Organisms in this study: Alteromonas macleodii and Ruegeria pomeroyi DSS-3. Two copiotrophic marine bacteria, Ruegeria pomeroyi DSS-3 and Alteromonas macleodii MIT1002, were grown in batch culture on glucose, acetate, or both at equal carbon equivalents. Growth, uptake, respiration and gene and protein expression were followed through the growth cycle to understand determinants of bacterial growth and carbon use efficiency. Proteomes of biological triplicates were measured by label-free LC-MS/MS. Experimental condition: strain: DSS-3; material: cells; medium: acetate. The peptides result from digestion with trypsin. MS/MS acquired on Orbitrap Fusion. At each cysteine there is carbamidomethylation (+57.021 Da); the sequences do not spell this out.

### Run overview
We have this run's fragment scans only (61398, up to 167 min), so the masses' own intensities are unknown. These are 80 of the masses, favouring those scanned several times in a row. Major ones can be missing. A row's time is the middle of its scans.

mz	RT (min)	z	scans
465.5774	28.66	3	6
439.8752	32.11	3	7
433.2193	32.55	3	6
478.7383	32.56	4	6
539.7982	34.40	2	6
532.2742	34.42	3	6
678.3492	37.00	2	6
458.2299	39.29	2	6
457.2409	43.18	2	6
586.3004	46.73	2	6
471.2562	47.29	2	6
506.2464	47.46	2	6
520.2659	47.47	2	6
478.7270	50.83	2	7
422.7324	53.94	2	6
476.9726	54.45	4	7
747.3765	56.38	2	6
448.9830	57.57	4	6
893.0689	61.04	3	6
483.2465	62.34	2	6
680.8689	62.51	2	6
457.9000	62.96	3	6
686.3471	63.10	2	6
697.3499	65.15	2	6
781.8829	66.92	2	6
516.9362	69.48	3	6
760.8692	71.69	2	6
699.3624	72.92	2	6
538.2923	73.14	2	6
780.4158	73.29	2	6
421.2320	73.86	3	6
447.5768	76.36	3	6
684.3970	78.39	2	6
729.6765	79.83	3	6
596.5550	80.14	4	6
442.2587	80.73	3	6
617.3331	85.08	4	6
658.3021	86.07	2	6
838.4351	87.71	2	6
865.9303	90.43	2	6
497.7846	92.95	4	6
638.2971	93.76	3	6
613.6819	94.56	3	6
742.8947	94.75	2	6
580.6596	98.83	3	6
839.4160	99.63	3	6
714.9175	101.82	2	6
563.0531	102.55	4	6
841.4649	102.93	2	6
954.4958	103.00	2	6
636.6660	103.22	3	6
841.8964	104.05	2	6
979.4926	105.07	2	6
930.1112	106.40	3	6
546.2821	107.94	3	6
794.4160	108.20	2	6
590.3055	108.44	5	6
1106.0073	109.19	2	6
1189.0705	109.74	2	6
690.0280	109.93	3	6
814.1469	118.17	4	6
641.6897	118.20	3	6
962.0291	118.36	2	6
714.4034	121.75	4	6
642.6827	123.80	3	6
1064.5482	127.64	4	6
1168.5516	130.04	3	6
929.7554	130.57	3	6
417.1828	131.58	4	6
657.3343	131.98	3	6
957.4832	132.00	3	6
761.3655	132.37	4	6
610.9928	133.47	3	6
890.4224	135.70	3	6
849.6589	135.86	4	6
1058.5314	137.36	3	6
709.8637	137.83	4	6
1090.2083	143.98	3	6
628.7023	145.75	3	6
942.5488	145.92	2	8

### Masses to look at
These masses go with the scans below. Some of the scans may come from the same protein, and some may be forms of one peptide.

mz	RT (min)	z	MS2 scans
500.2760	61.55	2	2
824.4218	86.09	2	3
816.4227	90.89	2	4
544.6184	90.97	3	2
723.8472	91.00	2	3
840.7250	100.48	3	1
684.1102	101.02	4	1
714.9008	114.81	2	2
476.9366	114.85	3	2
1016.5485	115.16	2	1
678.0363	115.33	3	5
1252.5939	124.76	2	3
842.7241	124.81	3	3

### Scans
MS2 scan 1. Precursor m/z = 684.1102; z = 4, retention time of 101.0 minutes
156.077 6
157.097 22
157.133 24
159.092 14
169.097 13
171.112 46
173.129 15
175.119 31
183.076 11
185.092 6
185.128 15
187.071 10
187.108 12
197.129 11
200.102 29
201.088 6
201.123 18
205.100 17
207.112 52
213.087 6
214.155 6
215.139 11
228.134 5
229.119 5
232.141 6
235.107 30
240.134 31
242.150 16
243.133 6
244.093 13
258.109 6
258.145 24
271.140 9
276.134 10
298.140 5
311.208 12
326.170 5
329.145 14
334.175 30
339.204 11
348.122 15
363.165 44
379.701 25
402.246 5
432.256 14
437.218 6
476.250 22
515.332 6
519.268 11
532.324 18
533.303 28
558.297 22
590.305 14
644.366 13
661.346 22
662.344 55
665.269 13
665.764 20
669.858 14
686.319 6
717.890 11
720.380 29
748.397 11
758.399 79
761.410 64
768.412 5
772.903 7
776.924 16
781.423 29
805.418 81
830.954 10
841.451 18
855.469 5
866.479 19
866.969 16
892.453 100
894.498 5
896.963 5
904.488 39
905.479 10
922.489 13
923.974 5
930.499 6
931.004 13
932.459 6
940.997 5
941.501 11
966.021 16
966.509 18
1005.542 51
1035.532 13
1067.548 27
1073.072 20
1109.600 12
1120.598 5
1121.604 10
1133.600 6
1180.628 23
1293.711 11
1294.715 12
Sequence: VGTVTMDVAQAVQNAKGGEVQFKVEK, probability 90%
Source protein: Large ribosomal subunit protein uL1 (rplA, Q5LMQ0)
Assigned peaks: 240.13 -> b(3)-H2O, 781.42 -> y(14)++, 258.15 -> b(3), 157.10 -> b(2), 1073.07 -> y(20)++, 866.48 -> y(16)++, 966.02 -> y(18)++, 931.00 -> y(17)++ isotope, 339.20 -> b(4)-H2O, 830.95 -> y(15)++, 772.90 -> y(14)-NH3++, 686.32 -> b(7)-H2O, 930.50 -> y(17)++, 1120.60 -> y(10)

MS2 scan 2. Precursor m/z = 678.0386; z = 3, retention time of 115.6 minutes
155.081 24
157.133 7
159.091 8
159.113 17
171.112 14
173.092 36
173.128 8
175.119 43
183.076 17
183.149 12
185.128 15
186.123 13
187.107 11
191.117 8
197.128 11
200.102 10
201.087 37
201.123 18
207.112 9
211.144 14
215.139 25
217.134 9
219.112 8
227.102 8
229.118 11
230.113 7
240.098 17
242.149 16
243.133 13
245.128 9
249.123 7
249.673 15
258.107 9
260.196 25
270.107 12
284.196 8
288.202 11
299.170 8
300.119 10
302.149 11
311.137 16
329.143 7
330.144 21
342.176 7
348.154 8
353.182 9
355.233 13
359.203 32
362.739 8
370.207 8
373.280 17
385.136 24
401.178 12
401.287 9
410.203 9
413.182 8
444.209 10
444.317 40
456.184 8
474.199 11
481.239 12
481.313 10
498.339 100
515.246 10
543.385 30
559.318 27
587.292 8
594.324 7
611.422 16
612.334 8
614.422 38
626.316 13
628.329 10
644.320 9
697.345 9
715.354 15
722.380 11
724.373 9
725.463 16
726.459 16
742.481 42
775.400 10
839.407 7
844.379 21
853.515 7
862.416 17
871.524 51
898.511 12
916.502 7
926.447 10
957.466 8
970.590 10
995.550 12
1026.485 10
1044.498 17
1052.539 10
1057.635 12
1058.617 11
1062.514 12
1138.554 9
Sequence: EAFAGKEELSVEQAVALIK, probability 99%
Source protein: Large ribosomal subunit protein uL1 (rplA, Q5LMQ0)
Assigned peaks: 871.52 -> y(8), 742.48 -> y(7), 444.32 -> y(4), 614.42 -> y(6), 201.09 -> b(2), 173.09 -> a(2), 543.39 -> y(5), 260.20 -> y(2), 844.38 -> b(8)-H2O, 330.14 -> b(3)-H2O, 183.08 -> b(2)-H2O, 1044.50 -> b(10)-H2O, 373.28 -> y(3), 242.15 -> AVA internal, 311.14 -> EQA-H2O internal, 355.23 -> AVAL internal, 1062.51 -> b(10), 401.18 -> b(4)-H2O, 970.59 -> y(9), 444.21 -> GKEE internal, 957.47 -> b(9)-H2O, 370.21 -> QAVA internal, 299.17 -> QAV internal, 348.15 -> b(3), 284.20 -> VAL internal, 853.52 -> y(8)-H2O, 916.50 -> y(17)++, 329.14 -> EQA internal

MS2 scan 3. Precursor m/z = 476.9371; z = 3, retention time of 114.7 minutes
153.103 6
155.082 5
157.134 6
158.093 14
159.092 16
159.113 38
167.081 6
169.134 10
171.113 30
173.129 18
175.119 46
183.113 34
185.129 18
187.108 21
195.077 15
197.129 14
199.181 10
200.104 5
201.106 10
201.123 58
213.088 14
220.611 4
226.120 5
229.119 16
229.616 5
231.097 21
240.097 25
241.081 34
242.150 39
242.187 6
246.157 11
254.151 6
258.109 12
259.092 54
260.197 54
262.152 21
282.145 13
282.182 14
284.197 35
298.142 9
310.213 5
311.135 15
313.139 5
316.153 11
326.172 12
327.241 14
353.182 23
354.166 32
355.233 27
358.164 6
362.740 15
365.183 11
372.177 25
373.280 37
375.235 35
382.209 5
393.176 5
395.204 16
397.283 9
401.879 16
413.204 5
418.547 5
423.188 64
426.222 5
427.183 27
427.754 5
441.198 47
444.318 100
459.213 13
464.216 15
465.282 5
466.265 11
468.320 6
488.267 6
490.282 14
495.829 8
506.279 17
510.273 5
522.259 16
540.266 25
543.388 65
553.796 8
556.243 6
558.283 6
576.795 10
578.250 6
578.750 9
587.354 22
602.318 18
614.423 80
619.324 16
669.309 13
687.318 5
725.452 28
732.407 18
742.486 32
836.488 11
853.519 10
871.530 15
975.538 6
Relative to scan 2, the neutral mass is about 603.30 Da lighter. Recurring here: that scan's y(2), y(3), y(4), y(5), y(6), y(7) and y(8). Shifted by that mass: scan 2's b(10) to 459.21 (b(4) here).
Sequence: EELSVEQAVALIK, probability 99%
Source protein: Large ribosomal subunit protein uL1 (rplA, Q5LMQ0)
Assigned peaks: 444.32 -> y(4), 614.42 -> y(6), 543.39 -> y(5), 259.09 -> b(2), 260.20 -> y(2), 441.20 -> b(4)-H2O, 242.15 -> AVA internal, 373.28 -> y(3), 284.20 -> VAL internal, 241.08 -> b(2)-H2O, 742.49 -> y(7), 354.17 -> b(3)-H2O, 725.45 -> y(7)-NH3, 355.23 -> AVAL internal, 372.18 -> b(3), 540.27 -> b(5)-H2O, 231.10 -> a(2), 871.53 -> y(8), 669.31 -> b(6)-H2O, 459.21 -> b(4), 316.15 -> SVE internal, 853.52 -> y(8)-H2O, 298.14 -> SVE-H2O internal, 397.28 -> VALI internal, 558.28 -> b(5), 242.19 -> y(2)-H2O, 687.32 -> b(6), 427.75 -> y(8)-NH3++

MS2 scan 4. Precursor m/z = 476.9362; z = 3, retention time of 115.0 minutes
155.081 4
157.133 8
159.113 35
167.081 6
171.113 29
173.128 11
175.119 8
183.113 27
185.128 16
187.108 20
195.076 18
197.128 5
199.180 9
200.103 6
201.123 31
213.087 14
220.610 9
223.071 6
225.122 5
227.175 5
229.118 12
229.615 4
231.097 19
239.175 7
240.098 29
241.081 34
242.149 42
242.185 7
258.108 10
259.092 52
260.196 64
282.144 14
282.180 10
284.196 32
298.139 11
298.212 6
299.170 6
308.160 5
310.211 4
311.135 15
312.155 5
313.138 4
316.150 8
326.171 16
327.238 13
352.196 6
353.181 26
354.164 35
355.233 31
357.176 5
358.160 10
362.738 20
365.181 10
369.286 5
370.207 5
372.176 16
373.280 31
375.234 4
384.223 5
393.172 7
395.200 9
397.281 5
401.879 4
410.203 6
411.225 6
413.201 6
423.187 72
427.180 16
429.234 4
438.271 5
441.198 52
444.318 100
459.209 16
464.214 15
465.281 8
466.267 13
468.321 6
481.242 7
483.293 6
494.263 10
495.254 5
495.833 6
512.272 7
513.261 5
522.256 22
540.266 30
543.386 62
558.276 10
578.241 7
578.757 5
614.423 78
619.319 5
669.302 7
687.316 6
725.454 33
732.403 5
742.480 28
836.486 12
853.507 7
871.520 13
Same precursor as scan 3 and at about the same time. Shared peaks include that scan's b(6), y(2), y(3), y(4), y(5), y(6), y(7) and y(8).
Sequence: EELSVEQAVALIK, probability 99%
Source protein: Large ribosomal subunit protein uL1 (rplA, Q5LMQ0)
Assigned peaks: 444.32 -> y(4), 614.42 -> y(6), 260.20 -> y(2), 543.39 -> y(5), 441.20 -> b(4)-H2O, 259.09 -> b(2), 242.15 -> AVA internal, 159.11 -> SV-CO internal, 354.16 -> b(3)-H2O, 241.08 -> b(2)-H2O, 725.45 -> y(7)-NH3, 284.20 -> VAL internal, 201.12 -> LS internal, 373.28 -> y(3), 355.23 -> AVAL internal, 540.27 -> b(5)-H2O, 240.10 -> EQ-H2O internal, 171.11 -> AV internal, 742.48 -> y(7), 183.11 -> LS-H2O internal, 187.11 -> SV internal, 231.10 -> a(2), 372.18 -> b(3), 185.13 -> AL internal, 459.21 -> b(4), 871.52 -> y(8), 229.12 -> VE internal, 173.13 -> LS-CO internal, 298.14 -> SVE-H2O internal, 258.11 -> EQ internal, 558.28 -> b(5), 199.18 -> LI-CO internal, 316.15 -> SVE internal, 157.13 -> AL-CO internal, 242.19 -> y(2)-H2O, 669.30 -> b(6)-H2O, 853.51 -> y(8)-H2O, 200.10 -> QA internal, 298.21 -> ALI internal, 687.32 -> b(6), 299.17 -> QAV internal, 370.21 -> QAVA internal, 357.18 -> VEQ internal, 227.18 -> LI internal, 397.28 -> VALI internal, 429.23 -> ELSV internal

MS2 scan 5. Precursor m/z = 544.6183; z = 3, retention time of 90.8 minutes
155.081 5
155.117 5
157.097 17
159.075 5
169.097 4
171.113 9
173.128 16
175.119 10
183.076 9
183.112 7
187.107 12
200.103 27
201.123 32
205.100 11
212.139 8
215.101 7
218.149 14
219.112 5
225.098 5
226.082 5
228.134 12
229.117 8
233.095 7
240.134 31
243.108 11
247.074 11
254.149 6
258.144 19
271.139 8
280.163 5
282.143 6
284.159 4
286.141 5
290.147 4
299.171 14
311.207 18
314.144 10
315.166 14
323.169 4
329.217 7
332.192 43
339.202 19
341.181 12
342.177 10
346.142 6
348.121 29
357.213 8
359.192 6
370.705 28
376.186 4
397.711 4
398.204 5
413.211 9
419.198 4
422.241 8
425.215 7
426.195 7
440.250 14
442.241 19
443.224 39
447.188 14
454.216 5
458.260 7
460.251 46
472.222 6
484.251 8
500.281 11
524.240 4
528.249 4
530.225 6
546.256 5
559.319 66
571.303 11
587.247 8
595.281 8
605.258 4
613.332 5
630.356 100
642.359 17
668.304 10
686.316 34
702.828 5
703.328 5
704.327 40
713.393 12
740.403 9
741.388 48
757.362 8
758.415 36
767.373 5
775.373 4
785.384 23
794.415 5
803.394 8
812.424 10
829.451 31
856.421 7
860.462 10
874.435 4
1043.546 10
Compared with scan 1, the neutral mass is about 1101.58 Da lighter. The peaks in common include scan 1's b(2) and b(3). Moved by the same mass, divided by the ion's charge: scan 1's y(15)++ to 280.16 (y(5)++ here).
Sequence: VGTVTMDVAQAVQNAK, probability 99%
Source protein: Large ribosomal subunit protein uL1 (rplA, Q5LMQ0)
Assigned peaks: 630.36 -> y(6), 559.32 -> y(5), 741.39 -> y(7)-NH3, 460.25 -> y(4), 332.19 -> y(3), 704.33 -> b(7), 443.22 -> y(4)-NH3, 758.42 -> y(7), 686.32 -> b(7)-H2O, 201.12 -> y(2)-NH3, 829.45 -> y(8), 240.13 -> b(3)-H2O, 348.12 -> TMD internal, 200.10 -> AQ internal, 785.38 -> b(8)-H2O, 258.14 -> b(3), 442.24 -> y(4)-H2O, 339.20 -> b(4)-H2O, 157.10 -> b(2), 315.17 -> y(3)-NH3, 440.25 -> b(5)-H2O, 447.19 -> VTMD internal, 218.15 -> y(2), 299.17 -> VAQ internal, 228.13 -> VQ internal, 187.11 -> DV-CO internal, 243.11 -> QN internal, 205.10 -> TM-CO internal, 247.07 -> MD internal, 812.42 -> y(8)-NH3, 314.14 -> QNA internal, 1043.55 -> y(10), 342.18 -> VQN internal, 413.21 -> AVQN internal, 171.11 -> VA internal, 803.39 -> b(8), 271.14 -> AQA internal, 357.21 -> b(4), 215.10 -> DV internal, 329.22 -> a(4), 233.10 -> TM internal, 856.42 -> b(9)-H2O, 458.26 -> b(5), 346.14 -> MDV internal, 359.19 -> GTVT internal, 280.16 -> y(5)++, 613.33 -> y(6)-NH3, 159.08 -> GT internal, 286.14 -> DVA internal, 874.44 -> b(9)

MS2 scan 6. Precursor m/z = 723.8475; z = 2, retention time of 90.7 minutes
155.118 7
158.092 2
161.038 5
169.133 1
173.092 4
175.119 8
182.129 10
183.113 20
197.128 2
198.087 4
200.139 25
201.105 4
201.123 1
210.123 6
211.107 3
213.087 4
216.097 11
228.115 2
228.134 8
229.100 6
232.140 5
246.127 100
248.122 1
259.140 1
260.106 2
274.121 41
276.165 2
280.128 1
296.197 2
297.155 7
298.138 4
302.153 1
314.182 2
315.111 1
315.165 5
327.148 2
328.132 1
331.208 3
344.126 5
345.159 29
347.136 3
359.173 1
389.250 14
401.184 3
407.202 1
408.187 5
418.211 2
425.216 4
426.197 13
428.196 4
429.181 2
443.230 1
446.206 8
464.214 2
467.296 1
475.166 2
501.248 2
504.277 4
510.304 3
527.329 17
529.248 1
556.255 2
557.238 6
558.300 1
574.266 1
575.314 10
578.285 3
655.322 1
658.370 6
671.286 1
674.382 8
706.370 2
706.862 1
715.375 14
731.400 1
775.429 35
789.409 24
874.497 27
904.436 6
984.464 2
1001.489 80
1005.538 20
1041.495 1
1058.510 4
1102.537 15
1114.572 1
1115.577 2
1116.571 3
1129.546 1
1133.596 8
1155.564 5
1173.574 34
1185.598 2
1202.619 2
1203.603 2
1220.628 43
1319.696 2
Sequence: CIATPDMMPVVGR, probability 99%
Source protein: Large ribosomal subunit protein uL1 (rplA, Q5LMQ0)
Assigned peaks: 246.13 -> a(2), 1001.49 -> y(9), 274.12 -> b(2), 1173.57 -> y(11), 345.16 -> b(3), 789.41 -> y(7), 527.33 -> y(5), 1102.54 -> y(10), 175.12 -> y(1), 446.21 -> b(4), 904.44 -> y(8), 229.10 -> MP internal, 658.37 -> y(6), 232.14 -> y(2), 344.13 -> PDM internal, 1155.56 -> y(11)-H2O, 201.11 -> MP-CO internal, 428.20 -> b(4)-H2O, 213.09 -> PD internal, 173.09 -> AT internal, 510.30 -> y(5)-NH3, 331.21 -> y(3), 578.29 -> y(11)-H2O++, 327.15 -> b(3)-H2O, 501.25 -> y(9)++, 197.13 -> PV internal, 475.17 -> PDMM internal, 314.18 -> y(3)-NH3, 418.21 -> a(4), 984.46 -> y(9)-NH3, 296.20 -> PVV internal, 158.09 -> y(1)-NH3, 169.13 -> PV-CO internal, 671.29 -> PDMMPV internal
Likely also present: QVSQMVTVADLTR (2+), giving 228.13 -> b(2), 276.17 -> y(2), 315.17 -> b(3), 389.25 -> y(3), 504.28 -> y(4), 574.27 -> b(5), 575.31 -> y(5), 674.38 -> y(6), 775.43 -> y(7), 874.50 -> y(8), 1005.54 -> y(9), 1133.60 -> y(10), 1220.63 -> y(11), 1319.70 -> y(12)

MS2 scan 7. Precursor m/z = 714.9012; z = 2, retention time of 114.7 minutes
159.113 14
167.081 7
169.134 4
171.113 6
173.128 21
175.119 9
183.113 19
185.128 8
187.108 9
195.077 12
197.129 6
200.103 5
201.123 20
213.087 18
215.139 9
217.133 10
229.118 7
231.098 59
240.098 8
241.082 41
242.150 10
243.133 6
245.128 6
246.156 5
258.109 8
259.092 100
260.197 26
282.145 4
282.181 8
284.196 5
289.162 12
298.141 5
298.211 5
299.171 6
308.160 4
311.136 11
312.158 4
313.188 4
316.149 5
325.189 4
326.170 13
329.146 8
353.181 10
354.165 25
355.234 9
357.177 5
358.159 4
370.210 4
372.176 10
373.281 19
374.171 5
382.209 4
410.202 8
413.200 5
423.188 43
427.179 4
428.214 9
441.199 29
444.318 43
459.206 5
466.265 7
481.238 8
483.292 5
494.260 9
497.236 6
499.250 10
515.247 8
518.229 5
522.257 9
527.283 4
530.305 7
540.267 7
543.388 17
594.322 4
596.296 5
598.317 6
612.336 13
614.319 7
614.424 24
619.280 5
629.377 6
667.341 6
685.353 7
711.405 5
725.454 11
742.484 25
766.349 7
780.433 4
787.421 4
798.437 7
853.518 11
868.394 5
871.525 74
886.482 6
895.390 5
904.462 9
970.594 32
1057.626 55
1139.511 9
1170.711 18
The same neutral mass as scan 4, at another charge and at about the same time. Shared peaks include scan 4's b(4), y(2), y(3), y(4), y(5), y(6), y(7) and y(8).
Sequence: EELSVEQAVALIK, probability 99%
Source protein: Large ribosomal subunit protein uL1 (rplA, Q5LMQ0)
Assigned peaks: 259.09 -> b(2), 871.53 -> y(8), 231.10 -> a(2), 1057.63 -> y(10), 444.32 -> y(4), 241.08 -> b(2)-H2O, 970.59 -> y(9), 441.20 -> b(4)-H2O, 260.20 -> y(2), 354.17 -> b(3)-H2O, 742.48 -> y(7), 614.42 -> y(6), 173.13 -> LS-CO internal, 201.12 -> LS internal, 183.11 -> LS-H2O internal, 373.28 -> y(3), 1170.71 -> y(11), 543.39 -> y(5), 159.11 -> SV-CO internal, 725.45 -> y(7)-NH3, 311.14 -> EQA-H2O internal, 853.52 -> y(8)-H2O, 372.18 -> b(3), 242.15 -> AVA internal, 355.23 -> AVAL internal, 187.11 -> SV internal, 215.14 -> EL-CO internal, 428.21 -> VEQA internal, 329.15 -> EQA internal, 185.13 -> AL internal, 229.12 -> VE internal, 540.27 -> b(5)-H2O, 299.17 -> QAV internal, 171.11 -> AV internal, 243.13 -> EL internal, 200.10 -> QA internal, 459.21 -> b(4), 284.20 -> VAL internal, 357.18 -> VEQ internal, 316.15 -> SVE internal, 298.14 -> SVE-H2O internal, 298.21 -> ALI internal, 370.21 -> QAVA internal
Likely also present: AGETLVVAAATGPVGSMVGQVAR (3+), giving 175.12 -> y(1), 246.16 -> y(2), 258.11 -> b(3), 530.31 -> y(5), 629.38 -> y(6), 904.46 -> y(9)

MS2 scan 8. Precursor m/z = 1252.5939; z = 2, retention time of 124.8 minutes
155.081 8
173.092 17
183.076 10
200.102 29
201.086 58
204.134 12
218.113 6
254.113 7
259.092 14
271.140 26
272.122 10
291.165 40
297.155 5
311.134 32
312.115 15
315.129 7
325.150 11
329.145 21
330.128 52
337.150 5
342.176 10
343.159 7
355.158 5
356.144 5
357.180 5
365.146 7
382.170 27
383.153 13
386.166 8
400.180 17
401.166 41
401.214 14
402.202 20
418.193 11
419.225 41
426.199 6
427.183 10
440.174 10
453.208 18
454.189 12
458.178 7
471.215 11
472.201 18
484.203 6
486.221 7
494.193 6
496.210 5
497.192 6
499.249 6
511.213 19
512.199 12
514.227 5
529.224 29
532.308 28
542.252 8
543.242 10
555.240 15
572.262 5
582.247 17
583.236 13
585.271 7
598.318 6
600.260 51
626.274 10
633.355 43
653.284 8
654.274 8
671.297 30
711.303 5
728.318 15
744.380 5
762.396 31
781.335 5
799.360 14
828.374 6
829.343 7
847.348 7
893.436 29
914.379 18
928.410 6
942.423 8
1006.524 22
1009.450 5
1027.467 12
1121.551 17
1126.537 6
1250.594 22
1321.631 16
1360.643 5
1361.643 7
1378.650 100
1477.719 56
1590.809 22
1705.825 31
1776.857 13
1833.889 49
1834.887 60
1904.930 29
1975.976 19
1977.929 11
Sequence: AEEAQAAGADIVGAEDLMETIQSGK, probability 99%
Source protein: Large ribosomal subunit protein uL1 (rplA, Q5LMQ0)
Assigned peaks: 1378.65 -> y(13), 1834.89 -> y(18) isotope, 201.09 -> b(2), 1477.72 -> y(14), 330.13 -> b(3), 600.26 -> b(6), 1833.89 -> y(18), 633.36 -> y(6), 419.23 -> y(4), 401.17 -> b(4), 291.17 -> y(3), 311.13 -> EAQ-H2O internal, 762.40 -> y(7), 1705.83 -> y(16), 671.30 -> b(7), 893.44 -> y(8), 529.22 -> b(5), 1904.93 -> y(19), 200.10 -> AQ internal, 532.31 -> y(5), 271.14 -> AQA internal, 1006.52 -> y(9), 1590.81 -> y(15), 1250.59 -> y(11), 329.15 -> EAQ internal, 402.20 -> y(4)-NH3, 511.21 -> b(5)-H2O, 1975.98 -> y(20), 914.38 -> b(10), 1121.55 -> y(10), 400.18 -> EAQA internal, 173.09 -> a(2), 582.25 -> b(6)-H2O, 1321.63 -> y(12), 728.32 -> b(8), 312.12 -> b(3)-H2O, 259.09 -> EE internal, 401.21 -> y(4)-H2O, 799.36 -> b(9), 1776.86 -> y(17), 583.24 -> b(6)-NH3, 383.15 -> b(4)-H2O, 1027.47 -> b(11), 512.20 -> b(5)-NH3, 204.13 -> y(2), 342.18 -> AQAA internal, 183.08 -> b(2)-H2O, 653.28 -> b(7)-H2O, 654.27 -> b(7)-NH3, 315.13 -> AGAD internal, 1361.64 -> y(13)-H2O isotope, 1126.54 -> b(12), 744.38 -> y(7)-H2O, 1360.64 -> y(13)-H2O, 1009.45 -> b(11)-H2O

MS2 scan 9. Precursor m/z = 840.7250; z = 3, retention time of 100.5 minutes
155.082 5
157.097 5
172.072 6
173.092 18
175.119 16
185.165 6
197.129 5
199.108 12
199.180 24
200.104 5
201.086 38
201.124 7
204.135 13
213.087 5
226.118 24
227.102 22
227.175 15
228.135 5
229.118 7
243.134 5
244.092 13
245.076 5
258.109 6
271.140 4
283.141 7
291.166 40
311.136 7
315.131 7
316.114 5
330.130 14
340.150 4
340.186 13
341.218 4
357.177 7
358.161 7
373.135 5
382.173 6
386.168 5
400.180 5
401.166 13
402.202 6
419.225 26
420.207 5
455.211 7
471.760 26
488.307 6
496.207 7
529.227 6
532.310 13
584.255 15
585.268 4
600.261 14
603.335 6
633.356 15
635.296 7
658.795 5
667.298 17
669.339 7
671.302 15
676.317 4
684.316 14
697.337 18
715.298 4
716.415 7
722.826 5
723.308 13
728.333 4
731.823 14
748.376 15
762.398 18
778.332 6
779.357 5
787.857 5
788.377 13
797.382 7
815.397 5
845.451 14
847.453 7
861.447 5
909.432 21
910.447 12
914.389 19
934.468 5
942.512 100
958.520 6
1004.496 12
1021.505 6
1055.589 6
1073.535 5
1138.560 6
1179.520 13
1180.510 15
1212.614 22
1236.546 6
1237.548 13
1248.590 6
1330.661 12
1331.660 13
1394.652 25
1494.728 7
Relative to scan 8, this peptide measures about 15.98 Da heavier. Shared peaks include scan 8's b(7), b(10), y(2), y(3), y(4), y(5), y(6) and y(7). Shifted by that mass: that scan's y(8) to 909.43, y(13) to 1394.65.
Sequence: AEEAQAAGADIVGAEDLM[Oxidation]ETIQSGK, probability 90%
Source protein: Large ribosomal subunit protein uL1 (rplA, Q5LMQ0)
Assigned peaks: 291.17 -> y(3), 201.09 -> b(2), 419.23 -> y(4), 1394.65 -> y(13), 909.43 -> y(8), 914.39 -> b(10), 173.09 -> a(2), 762.40 -> y(7), 633.36 -> y(6), 671.30 -> b(7), 330.13 -> b(3), 600.26 -> b(6), 204.14 -> y(2), 401.17 -> b(4), 244.09 -> GAD internal, 532.31 -> y(5), 1004.50 -> y(9)-H2O, 315.13 -> AGAD internal, 357.18 -> GADI internal, 358.16 -> EDL internal, 402.20 -> y(4)-NH3, 529.23 -> b(5), 258.11 -> GAE internal, 958.52 -> y(9)-CH4SO, 1248.59 -> y(11)-H2O, 200.10 -> AAG internal, 228.14 -> VGA internal, 373.14 -> GAED internal, 400.18 -> EAQA internal, 316.11 -> AED internal, 341.22 -> IVGA internal, 271.14 -> AQA internal, 340.15 -> EDL-H2O internal
Likely also present: GNNGGQRPPEGDGPQIPEIDELVK (3+), giving 172.07 -> b(2), 488.31 -> y(4), 603.34 -> y(5), 684.32 -> b(7), 716.42 -> y(6), 942.51 -> y(8), 1179.52 -> b(12)

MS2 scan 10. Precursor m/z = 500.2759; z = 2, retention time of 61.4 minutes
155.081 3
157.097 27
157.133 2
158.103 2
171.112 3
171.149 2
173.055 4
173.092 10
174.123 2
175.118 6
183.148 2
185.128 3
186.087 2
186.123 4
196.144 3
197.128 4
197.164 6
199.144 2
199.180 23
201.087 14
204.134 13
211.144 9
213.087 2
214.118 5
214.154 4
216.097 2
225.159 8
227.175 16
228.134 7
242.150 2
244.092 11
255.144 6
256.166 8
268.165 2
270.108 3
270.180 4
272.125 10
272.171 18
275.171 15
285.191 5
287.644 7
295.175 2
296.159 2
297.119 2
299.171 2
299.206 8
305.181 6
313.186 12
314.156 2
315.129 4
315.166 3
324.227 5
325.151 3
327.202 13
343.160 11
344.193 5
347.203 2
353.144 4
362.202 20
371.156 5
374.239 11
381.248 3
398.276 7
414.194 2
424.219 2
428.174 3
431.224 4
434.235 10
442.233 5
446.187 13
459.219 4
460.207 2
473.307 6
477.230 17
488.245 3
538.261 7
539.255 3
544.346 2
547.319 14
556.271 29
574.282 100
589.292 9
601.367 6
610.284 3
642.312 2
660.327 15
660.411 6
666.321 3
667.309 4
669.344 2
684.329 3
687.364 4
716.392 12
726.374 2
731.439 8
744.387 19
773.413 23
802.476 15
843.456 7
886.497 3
Sequence: GVVGLPN[Deamidated]GTGK, probability 99%
Source protein: Large ribosomal subunit protein uL1 (rplA, Q5LMQ0)
Assigned peaks: 574.28 -> y(6), 556.27 -> y(6)-H2O, 157.10 -> b(2), 362.20 -> y(4), 744.39 -> y(8), 477.23 -> y(5), 204.13 -> y(2), 313.19 -> b(4), 256.17 -> b(3), 843.46 -> y(9), 287.64 -> y(6)++, 305.18 -> y(3), 285.19 -> a(4), 344.19 -> y(4)-H2O, 371.16 -> PN[Deamidated]GT internal, 270.18 -> VGL internal, 459.22 -> y(5)-H2O, 186.12 -> y(2)-H2O, 687.36 -> y(7), 270.11 -> PN[Deamidated]G internal, 428.17 -> PN[Deamidated]GTG internal, 268.17 -> GLP internal, 726.37 -> y(8)-H2O, 295.18 -> b(4)-H2O, 460.21 -> y(5)-NH3, 216.10 -> GTG internal

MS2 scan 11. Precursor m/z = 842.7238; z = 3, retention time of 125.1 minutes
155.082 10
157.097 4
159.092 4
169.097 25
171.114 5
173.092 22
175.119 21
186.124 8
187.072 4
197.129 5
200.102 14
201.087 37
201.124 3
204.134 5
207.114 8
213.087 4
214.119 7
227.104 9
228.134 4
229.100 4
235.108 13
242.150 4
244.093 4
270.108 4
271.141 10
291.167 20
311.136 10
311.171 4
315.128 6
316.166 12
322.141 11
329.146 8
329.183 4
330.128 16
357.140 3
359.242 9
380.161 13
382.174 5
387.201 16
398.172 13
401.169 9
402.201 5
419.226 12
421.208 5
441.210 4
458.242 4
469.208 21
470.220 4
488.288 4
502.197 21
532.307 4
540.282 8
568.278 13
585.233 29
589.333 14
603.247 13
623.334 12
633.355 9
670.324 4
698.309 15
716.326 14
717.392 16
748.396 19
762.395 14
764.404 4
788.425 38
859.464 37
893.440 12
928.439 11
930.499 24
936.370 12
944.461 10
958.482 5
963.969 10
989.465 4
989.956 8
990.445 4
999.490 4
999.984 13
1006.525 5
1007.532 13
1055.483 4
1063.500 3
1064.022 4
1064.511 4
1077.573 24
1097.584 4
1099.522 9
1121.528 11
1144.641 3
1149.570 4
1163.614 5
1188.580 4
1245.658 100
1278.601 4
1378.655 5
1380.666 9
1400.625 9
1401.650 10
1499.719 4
Relative to scan 8, this peptide measures about 21.98 Da heavier. Shared peaks include that scan's y(2), y(3), y(4), y(5), y(6), y(7), y(8) and y(9). Shifted by that mass: scan 8's y(13) to 1400.63, y(14) to 1499.72.
Sequence: AEEAQAAGADIVGAEDLMETIQSGK, carrying a sodium ion in place of a proton (+21.982 Da) at an undetermined site, probability 90%
Source protein: Large ribosomal subunit protein uL1 (rplA, Q5LMQ0)
Assigned peaks: 201.09 -> b(2), 173.09 -> a(2), 291.17 -> y(3), 330.13 -> b(3), 762.40 -> y(7), 419.23 -> y(4), 893.44 -> y(8), 928.44 -> y(18)++, 963.97 -> y(19)++, 633.36 -> y(6), 401.17 -> b(4), 1400.63 -> y(13), 186.12 -> y(2)-H2O, 402.20 -> y(4)-NH3, 204.13 -> y(2), 1006.53 -> y(9), 1499.72 -> y(14), 999.49 -> y(20)++, 532.31 -> y(5), 1063.50 -> y(21)++

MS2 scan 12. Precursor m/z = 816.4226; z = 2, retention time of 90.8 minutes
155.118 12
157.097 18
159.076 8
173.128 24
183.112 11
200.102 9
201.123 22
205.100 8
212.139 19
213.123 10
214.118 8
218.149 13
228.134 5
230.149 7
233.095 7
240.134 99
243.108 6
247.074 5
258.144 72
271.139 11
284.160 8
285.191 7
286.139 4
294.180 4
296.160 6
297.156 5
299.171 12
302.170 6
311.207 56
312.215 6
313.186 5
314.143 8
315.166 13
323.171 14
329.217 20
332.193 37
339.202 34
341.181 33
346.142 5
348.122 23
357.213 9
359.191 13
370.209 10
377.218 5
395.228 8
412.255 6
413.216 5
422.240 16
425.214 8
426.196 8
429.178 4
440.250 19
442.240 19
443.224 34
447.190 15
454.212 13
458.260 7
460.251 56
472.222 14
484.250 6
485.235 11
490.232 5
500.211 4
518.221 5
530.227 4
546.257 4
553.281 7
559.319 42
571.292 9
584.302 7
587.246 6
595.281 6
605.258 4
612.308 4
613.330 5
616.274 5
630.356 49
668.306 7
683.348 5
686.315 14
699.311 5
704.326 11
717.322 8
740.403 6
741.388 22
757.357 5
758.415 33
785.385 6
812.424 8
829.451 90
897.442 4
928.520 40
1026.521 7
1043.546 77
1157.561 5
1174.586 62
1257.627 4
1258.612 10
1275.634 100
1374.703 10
The same neutral mass as scan 5, at another charge and at about the same time. Shared peaks include that scan's y(2), y(3), y(4), y(5), y(6), y(7), y(8) and y(10).
Sequence: VGTVTMDVAQAVQNAK, probability 99%
Source protein: Large ribosomal subunit protein uL1 (rplA, Q5LMQ0)
Assigned peaks: 1275.63 -> y(12), 240.13 -> b(3)-H2O, 829.45 -> y(8), 1043.55 -> y(10), 258.14 -> b(3), 1174.59 -> y(11), 460.25 -> y(4), 630.36 -> y(6), 559.32 -> y(5), 928.52 -> y(9), 332.19 -> y(3), 339.20 -> b(4)-H2O, 443.22 -> y(4)-NH3, 758.42 -> y(7), 348.12 -> TMD internal, 201.12 -> y(2)-NH3, 741.39 -> y(7)-NH3, 329.22 -> a(4), 440.25 -> b(5)-H2O, 442.24 -> y(4)-H2O, 157.10 -> b(2), 447.19 -> VTMD internal, 686.32 -> b(7)-H2O, 218.15 -> y(2), 359.19 -> GTVT internal, 315.17 -> y(3)-NH3, 299.17 -> VAQ internal, 271.14 -> AQA internal, 704.33 -> b(7), 1258.61 -> y(12)-NH3, 370.21 -> VAQA internal, 1374.70 -> y(13), 357.21 -> b(4), 200.10 -> AQ internal, 571.29 -> b(6)-H2O, 159.08 -> GT internal, 314.14 -> QNA internal, 284.16 -> TVT-H2O internal, 205.10 -> TM-CO internal, 812.42 -> y(8)-NH3, 233.10 -> TM internal, 230.15 -> a(3), 1026.52 -> y(10)-NH3, 458.26 -> b(5), 785.39 -> b(8)-H2O, 243.11 -> QN internal, 302.17 -> TVT internal, 1157.56 -> y(11)-NH3, 346.14 -> MDV internal, 228.13 -> VQ internal, 613.33 -> y(6)-NH3, 413.22 -> AVQN internal, 247.07 -> MD internal, 1257.63 -> y(12)-H2O, 286.14 -> DVA internal

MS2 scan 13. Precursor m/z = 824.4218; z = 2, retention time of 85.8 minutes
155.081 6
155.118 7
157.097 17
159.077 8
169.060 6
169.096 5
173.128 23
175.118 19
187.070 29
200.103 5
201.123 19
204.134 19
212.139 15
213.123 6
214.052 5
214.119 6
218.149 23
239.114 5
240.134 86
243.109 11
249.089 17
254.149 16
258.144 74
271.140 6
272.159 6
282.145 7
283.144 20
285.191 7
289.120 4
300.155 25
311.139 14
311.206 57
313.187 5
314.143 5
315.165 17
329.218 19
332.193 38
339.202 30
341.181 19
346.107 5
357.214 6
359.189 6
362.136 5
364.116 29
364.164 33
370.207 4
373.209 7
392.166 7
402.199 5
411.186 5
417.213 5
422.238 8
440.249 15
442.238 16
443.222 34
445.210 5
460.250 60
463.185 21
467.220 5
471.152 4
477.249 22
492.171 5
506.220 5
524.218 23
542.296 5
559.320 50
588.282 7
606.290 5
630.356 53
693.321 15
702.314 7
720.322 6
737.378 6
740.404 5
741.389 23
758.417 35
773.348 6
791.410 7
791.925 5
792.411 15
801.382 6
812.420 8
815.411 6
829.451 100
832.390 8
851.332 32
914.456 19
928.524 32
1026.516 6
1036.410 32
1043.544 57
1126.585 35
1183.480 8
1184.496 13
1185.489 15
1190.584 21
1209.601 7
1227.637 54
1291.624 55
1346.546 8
Compared with scan 5, this peptide measures about 16.00 Da heavier. Recurring here: that scan's y(2), y(3), y(4), y(5), y(6), y(7), y(8) and y(10). Moved by the same mass: that scan's b(7) to 720.32.
Sequence: VGTVTM[Oxidation]DVAQAVQNAK, probability 99%
Source protein: Large ribosomal subunit protein uL1 (rplA, Q5LMQ0)
Assigned peaks: 829.45 -> y(8), 240.13 -> b(3)-H2O, 258.14 -> b(3), 460.25 -> y(4), 1043.54 -> y(10), 1291.62 -> y(12), 1227.64 -> y(12)-CH4SO, 630.36 -> y(6), 559.32 -> y(5), 332.19 -> y(3), 1126.59 -> y(11)-CH4SO, 758.42 -> y(7), 443.22 -> y(4)-NH3, 928.52 -> y(9), 339.20 -> b(4)-H2O, 364.12 -> TM[Oxidation]D internal, 218.15 -> y(2), 741.39 -> y(7)-NH3, 1190.58 -> y(11), 463.19 -> VTM[Oxidation]D internal, 329.22 -> a(4), 201.12 -> y(2)-NH3, 315.17 -> y(3)-NH3, 249.09 -> TM[Oxidation] internal, 157.10 -> b(2), 442.24 -> y(4)-H2O, 440.25 -> b(5)-H2O, 243.11 -> QN internal, 159.08 -> GT internal, 812.42 -> y(8)-NH3, 702.31 -> b(7)-H2O, 815.41 -> precursor-H2O++, 801.38 -> b(8)-H2O, 271.14 -> AQA internal, 720.32 -> b(7), 737.38 -> y(14)-H2O++, 1026.52 -> y(10)-NH3, 359.19 -> GTVT internal, 357.21 -> b(4), 346.11 -> TM[Oxidation]D-H2O internal, 200.10 -> AQ internal, 314.14 -> QNA internal, 362.14 -> M[Oxidation]DV internal, 542.30 -> y(5)-NH3, 370.21 -> VAQA internal

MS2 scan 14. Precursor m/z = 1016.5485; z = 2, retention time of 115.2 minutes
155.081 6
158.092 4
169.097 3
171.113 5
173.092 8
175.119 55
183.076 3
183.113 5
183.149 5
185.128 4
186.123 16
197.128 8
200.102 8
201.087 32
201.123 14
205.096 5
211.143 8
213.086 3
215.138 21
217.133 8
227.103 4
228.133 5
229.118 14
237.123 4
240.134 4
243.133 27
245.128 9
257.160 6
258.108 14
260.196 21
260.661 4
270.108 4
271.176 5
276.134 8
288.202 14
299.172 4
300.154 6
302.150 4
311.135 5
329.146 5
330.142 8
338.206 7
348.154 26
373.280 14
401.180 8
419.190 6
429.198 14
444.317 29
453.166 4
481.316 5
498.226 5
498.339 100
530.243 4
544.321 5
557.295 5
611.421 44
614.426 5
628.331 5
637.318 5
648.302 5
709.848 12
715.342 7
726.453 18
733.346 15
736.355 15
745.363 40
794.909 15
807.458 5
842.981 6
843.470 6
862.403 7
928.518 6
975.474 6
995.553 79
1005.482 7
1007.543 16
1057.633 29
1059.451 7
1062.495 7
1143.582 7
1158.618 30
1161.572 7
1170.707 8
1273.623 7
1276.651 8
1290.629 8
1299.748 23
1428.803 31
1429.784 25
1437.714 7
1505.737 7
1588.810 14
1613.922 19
Same neutral mass as scan 2, at another charge and at about the same time. The peaks in common include scan 2's b(2), b(3), b(10), y(2), y(3), y(4) and y(6).
Sequence: EAFAGKEELSVEQAVALIK, probability 99%
Source protein: Large ribosomal subunit protein uL1 (rplA, Q5LMQ0)
Assigned peaks: 745.36 -> b(14)++, 201.09 -> b(2), 1428.80 -> y(13), 1057.63 -> y(10), 444.32 -> y(4), 348.15 -> b(3), 1299.75 -> y(12), 260.20 -> y(2), 1613.92 -> y(15), 1007.54 -> precursor-H2O++, 794.91 -> b(15)++, 736.36 -> b(14)-H2O++, 733.35 -> b(7), 373.28 -> y(3), 1588.81 -> b(15), 709.85 -> b(13)++, 1170.71 -> y(11), 330.14 -> b(3)-H2O, 173.09 -> a(2), 1290.63 -> b(12), 276.13 -> FAG internal, 401.18 -> b(4)-H2O, 1062.50 -> b(10), 1161.57 -> b(11), 862.40 -> b(8), 1143.58 -> b(11)-H2O, 715.34 -> b(7)-H2O, 975.47 -> b(9), 842.98 -> y(16)++, 257.16 -> AGK internal, 419.19 -> b(4), 311.14 -> EQA-H2O internal, 807.46 -> y(15)++, 614.43 -> y(6), 329.15 -> EQA internal, 299.17 -> QAV internal, 183.08 -> b(2)-H2O

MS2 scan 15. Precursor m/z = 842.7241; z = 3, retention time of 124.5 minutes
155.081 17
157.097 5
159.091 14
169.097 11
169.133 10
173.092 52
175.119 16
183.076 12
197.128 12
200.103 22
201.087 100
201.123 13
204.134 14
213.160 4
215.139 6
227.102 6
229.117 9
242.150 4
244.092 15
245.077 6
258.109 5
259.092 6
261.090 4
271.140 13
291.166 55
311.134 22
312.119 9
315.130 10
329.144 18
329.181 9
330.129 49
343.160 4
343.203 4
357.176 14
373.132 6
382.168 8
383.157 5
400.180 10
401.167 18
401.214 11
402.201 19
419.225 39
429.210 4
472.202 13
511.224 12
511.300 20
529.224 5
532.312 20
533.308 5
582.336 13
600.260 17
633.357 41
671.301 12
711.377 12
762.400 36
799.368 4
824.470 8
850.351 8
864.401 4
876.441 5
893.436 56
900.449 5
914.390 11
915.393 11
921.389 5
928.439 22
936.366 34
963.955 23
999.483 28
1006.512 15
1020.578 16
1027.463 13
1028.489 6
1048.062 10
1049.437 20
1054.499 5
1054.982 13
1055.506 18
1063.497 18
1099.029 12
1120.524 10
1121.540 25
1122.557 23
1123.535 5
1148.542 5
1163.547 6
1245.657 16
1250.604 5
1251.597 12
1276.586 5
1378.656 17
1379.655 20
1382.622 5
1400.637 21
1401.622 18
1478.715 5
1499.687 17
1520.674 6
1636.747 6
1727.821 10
Same precursor as scan 11. A modification may sit on another residue here, which would move the fragments between the two sites. Recurring here: that scan's y(6), y(7), y(8), y(9), y(18)++, y(19)++, y(20)++ and y(21)++.
Sequence: AEEAQAAGADIVGAEDLMETIQSGK, carrying a sodium ion in place of a proton (+21.982 Da) at an undetermined site, probability 90%
Source protein: Large ribosomal subunit protein uL1 (rplA, Q5LMQ0)
Assigned peaks: 201.09 -> b(2), 893.44 -> y(8), 291.17 -> y(3), 173.09 -> a(2), 330.13 -> b(3), 633.36 -> y(6), 419.23 -> y(4), 762.40 -> y(7), 936.37 -> b(10), 999.48 -> y(20)++, 1121.54 -> y(10), 963.96 -> y(19)++, 928.44 -> y(18)++, 311.13 -> EAQ-H2O internal, 200.10 -> AQ internal, 1379.66 -> y(13) isotope, 532.31 -> y(5), 1049.44 -> b(11), 402.20 -> y(4)-NH3, 1063.50 -> y(21)++, 401.17 -> b(4), 329.14 -> EAQ internal, 600.26 -> b(6), 1378.66 -> y(13), 1006.51 -> y(9), 357.18 -> VGAE internal, 204.13 -> y(2), 1054.98 -> y(21)-NH3++, 201.12 -> DL-CO internal, 271.14 -> AQA internal, 671.30 -> b(7), 183.08 -> b(2)-H2O, 197.13 -> TI-H2O internal, 511.22 -> b(5)-H2O, 1099.03 -> y(22)++, 401.21 -> y(4)-H2O, 400.18 -> EAQA internal, 1120.52 -> a(12), 1727.82 -> y(16), 329.18 -> IQS internal, 312.12 -> b(3)-H2O, 229.12 -> DL internal, 215.14 -> TI internal, 373.13 -> GAED internal, 1520.67 -> b(16), 1163.55 -> y(23)++, 245.08 -> ED internal, 259.09 -> EE internal, 1250.60 -> y(11), 1148.54 -> b(12), 258.11 -> GAE internal, 529.22 -> b(5), 383.16 -> b(4)-H2O, 1276.59 -> b(14), 1054.50 -> y(21)-H2O++, 157.10 -> VG internal, 864.40 -> y(16)++, 261.09 -> ME internal, 213.16 -> IV internal, 242.15 -> IQ internal, 799.37 -> b(9)

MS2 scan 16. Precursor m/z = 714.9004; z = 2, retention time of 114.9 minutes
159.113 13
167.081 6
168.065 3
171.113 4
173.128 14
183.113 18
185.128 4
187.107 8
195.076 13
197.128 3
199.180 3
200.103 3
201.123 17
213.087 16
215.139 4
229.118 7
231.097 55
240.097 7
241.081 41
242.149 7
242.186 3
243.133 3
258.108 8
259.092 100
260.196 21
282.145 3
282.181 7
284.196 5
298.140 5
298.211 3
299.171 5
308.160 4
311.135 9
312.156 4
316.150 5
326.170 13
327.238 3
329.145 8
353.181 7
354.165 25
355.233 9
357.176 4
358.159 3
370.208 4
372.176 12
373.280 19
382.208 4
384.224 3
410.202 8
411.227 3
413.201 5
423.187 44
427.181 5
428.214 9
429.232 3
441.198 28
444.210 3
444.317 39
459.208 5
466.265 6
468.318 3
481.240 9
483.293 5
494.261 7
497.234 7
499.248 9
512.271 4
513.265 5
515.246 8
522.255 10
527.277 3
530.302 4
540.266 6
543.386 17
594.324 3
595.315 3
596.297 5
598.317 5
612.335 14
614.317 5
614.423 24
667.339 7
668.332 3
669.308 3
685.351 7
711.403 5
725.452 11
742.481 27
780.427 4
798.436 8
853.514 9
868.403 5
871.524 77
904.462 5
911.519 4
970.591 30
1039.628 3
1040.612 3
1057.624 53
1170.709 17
The same neutral mass as scan 4, at another charge and at about the same time. The peaks in common include scan 4's b(4), y(2), y(3), y(4), y(5), y(6), y(7) and y(8).
Sequence: EELSVEQAVALIK, probability 99%
Source protein: Large ribosomal subunit protein uL1 (rplA, Q5LMQ0)
Assigned peaks: 259.09 -> b(2), 871.52 -> y(8), 231.10 -> a(2), 1057.62 -> y(10), 241.08 -> b(2)-H2O, 444.32 -> y(4), 970.59 -> y(9), 441.20 -> b(4)-H2O, 742.48 -> y(7), 354.17 -> b(3)-H2O, 614.42 -> y(6), 260.20 -> y(2), 373.28 -> y(3), 183.11 -> LS-H2O internal, 1170.71 -> y(11), 543.39 -> y(5), 201.12 -> LS internal, 173.13 -> LS-CO internal, 159.11 -> SV-CO internal, 372.18 -> b(3), 725.45 -> y(7)-NH3, 355.23 -> AVAL internal, 311.14 -> EQA-H2O internal, 428.21 -> VEQA internal, 853.51 -> y(8)-H2O, 187.11 -> SV internal, 329.15 -> EQA internal, 258.11 -> EQ internal, 240.10 -> EQ-H2O internal, 242.15 -> AVA internal, 229.12 -> VE internal, 540.27 -> b(5)-H2O, 316.15 -> SVE internal, 284.20 -> VAL internal, 299.17 -> QAV internal, 459.21 -> b(4), 298.14 -> SVE-H2O internal, 868.40 -> b(8)-H2O, 357.18 -> VEQ internal, 215.14 -> EL-CO internal, 370.21 -> QAVA internal, 171.11 -> AV internal, 185.13 -> AL internal, 200.10 -> QA internal, 444.21 -> SVEQ internal, 429.23 -> ELSV internal, 243.13 -> EL internal, 298.21 -> ALI internal, 242.19 -> y(2)-H2O, 669.31 -> b(6)-H2O

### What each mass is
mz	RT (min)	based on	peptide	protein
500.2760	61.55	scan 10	GVVGLPN[Deamidated]GTGK	rplA
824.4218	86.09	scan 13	VGTVTM[Oxidation]DVAQAVQNAK	rplA
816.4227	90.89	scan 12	VGTVTMDVAQAVQNAK	rplA
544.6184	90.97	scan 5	VGTVTMDVAQAVQNAK	rplA
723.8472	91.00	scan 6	CIATPDMMPVVGR	rplA
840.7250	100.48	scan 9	AEEAQAAGADIVGAEDLM[Oxidation]ETIQSGK	rplA
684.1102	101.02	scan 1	VGTVTMDVAQAVQNAKGGEVQFKVEK	rplA
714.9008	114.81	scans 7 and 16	EELSVEQAVALIK	rplA
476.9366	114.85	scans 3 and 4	EELSVEQAVALIK	rplA
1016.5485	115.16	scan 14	EAFAGKEELSVEQAVALIK	rplA
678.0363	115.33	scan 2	EAFAGKEELSVEQAVALIK	rplA
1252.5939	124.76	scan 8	AEEAQAAGADIVGAEDLMETIQSGK	rplA
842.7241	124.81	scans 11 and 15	AEEAQAAGADIVGAEDLMETIQSGK with a sodium ion in place of a proton (+21.982 Da) (unlocalised)	rplA

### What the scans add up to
- Scans 1, 2, 3, 4, 5, 6, 7, 8, 9, 10, 11, 12, 13, 14, 15 and 16: 7 peptides of Large ribosomal subunit protein uL1 (rplA, Q5LMQ0). These scans cover residues 13-31, 61-71, 84-108, 114-126 and 142-167 of its 232 residues.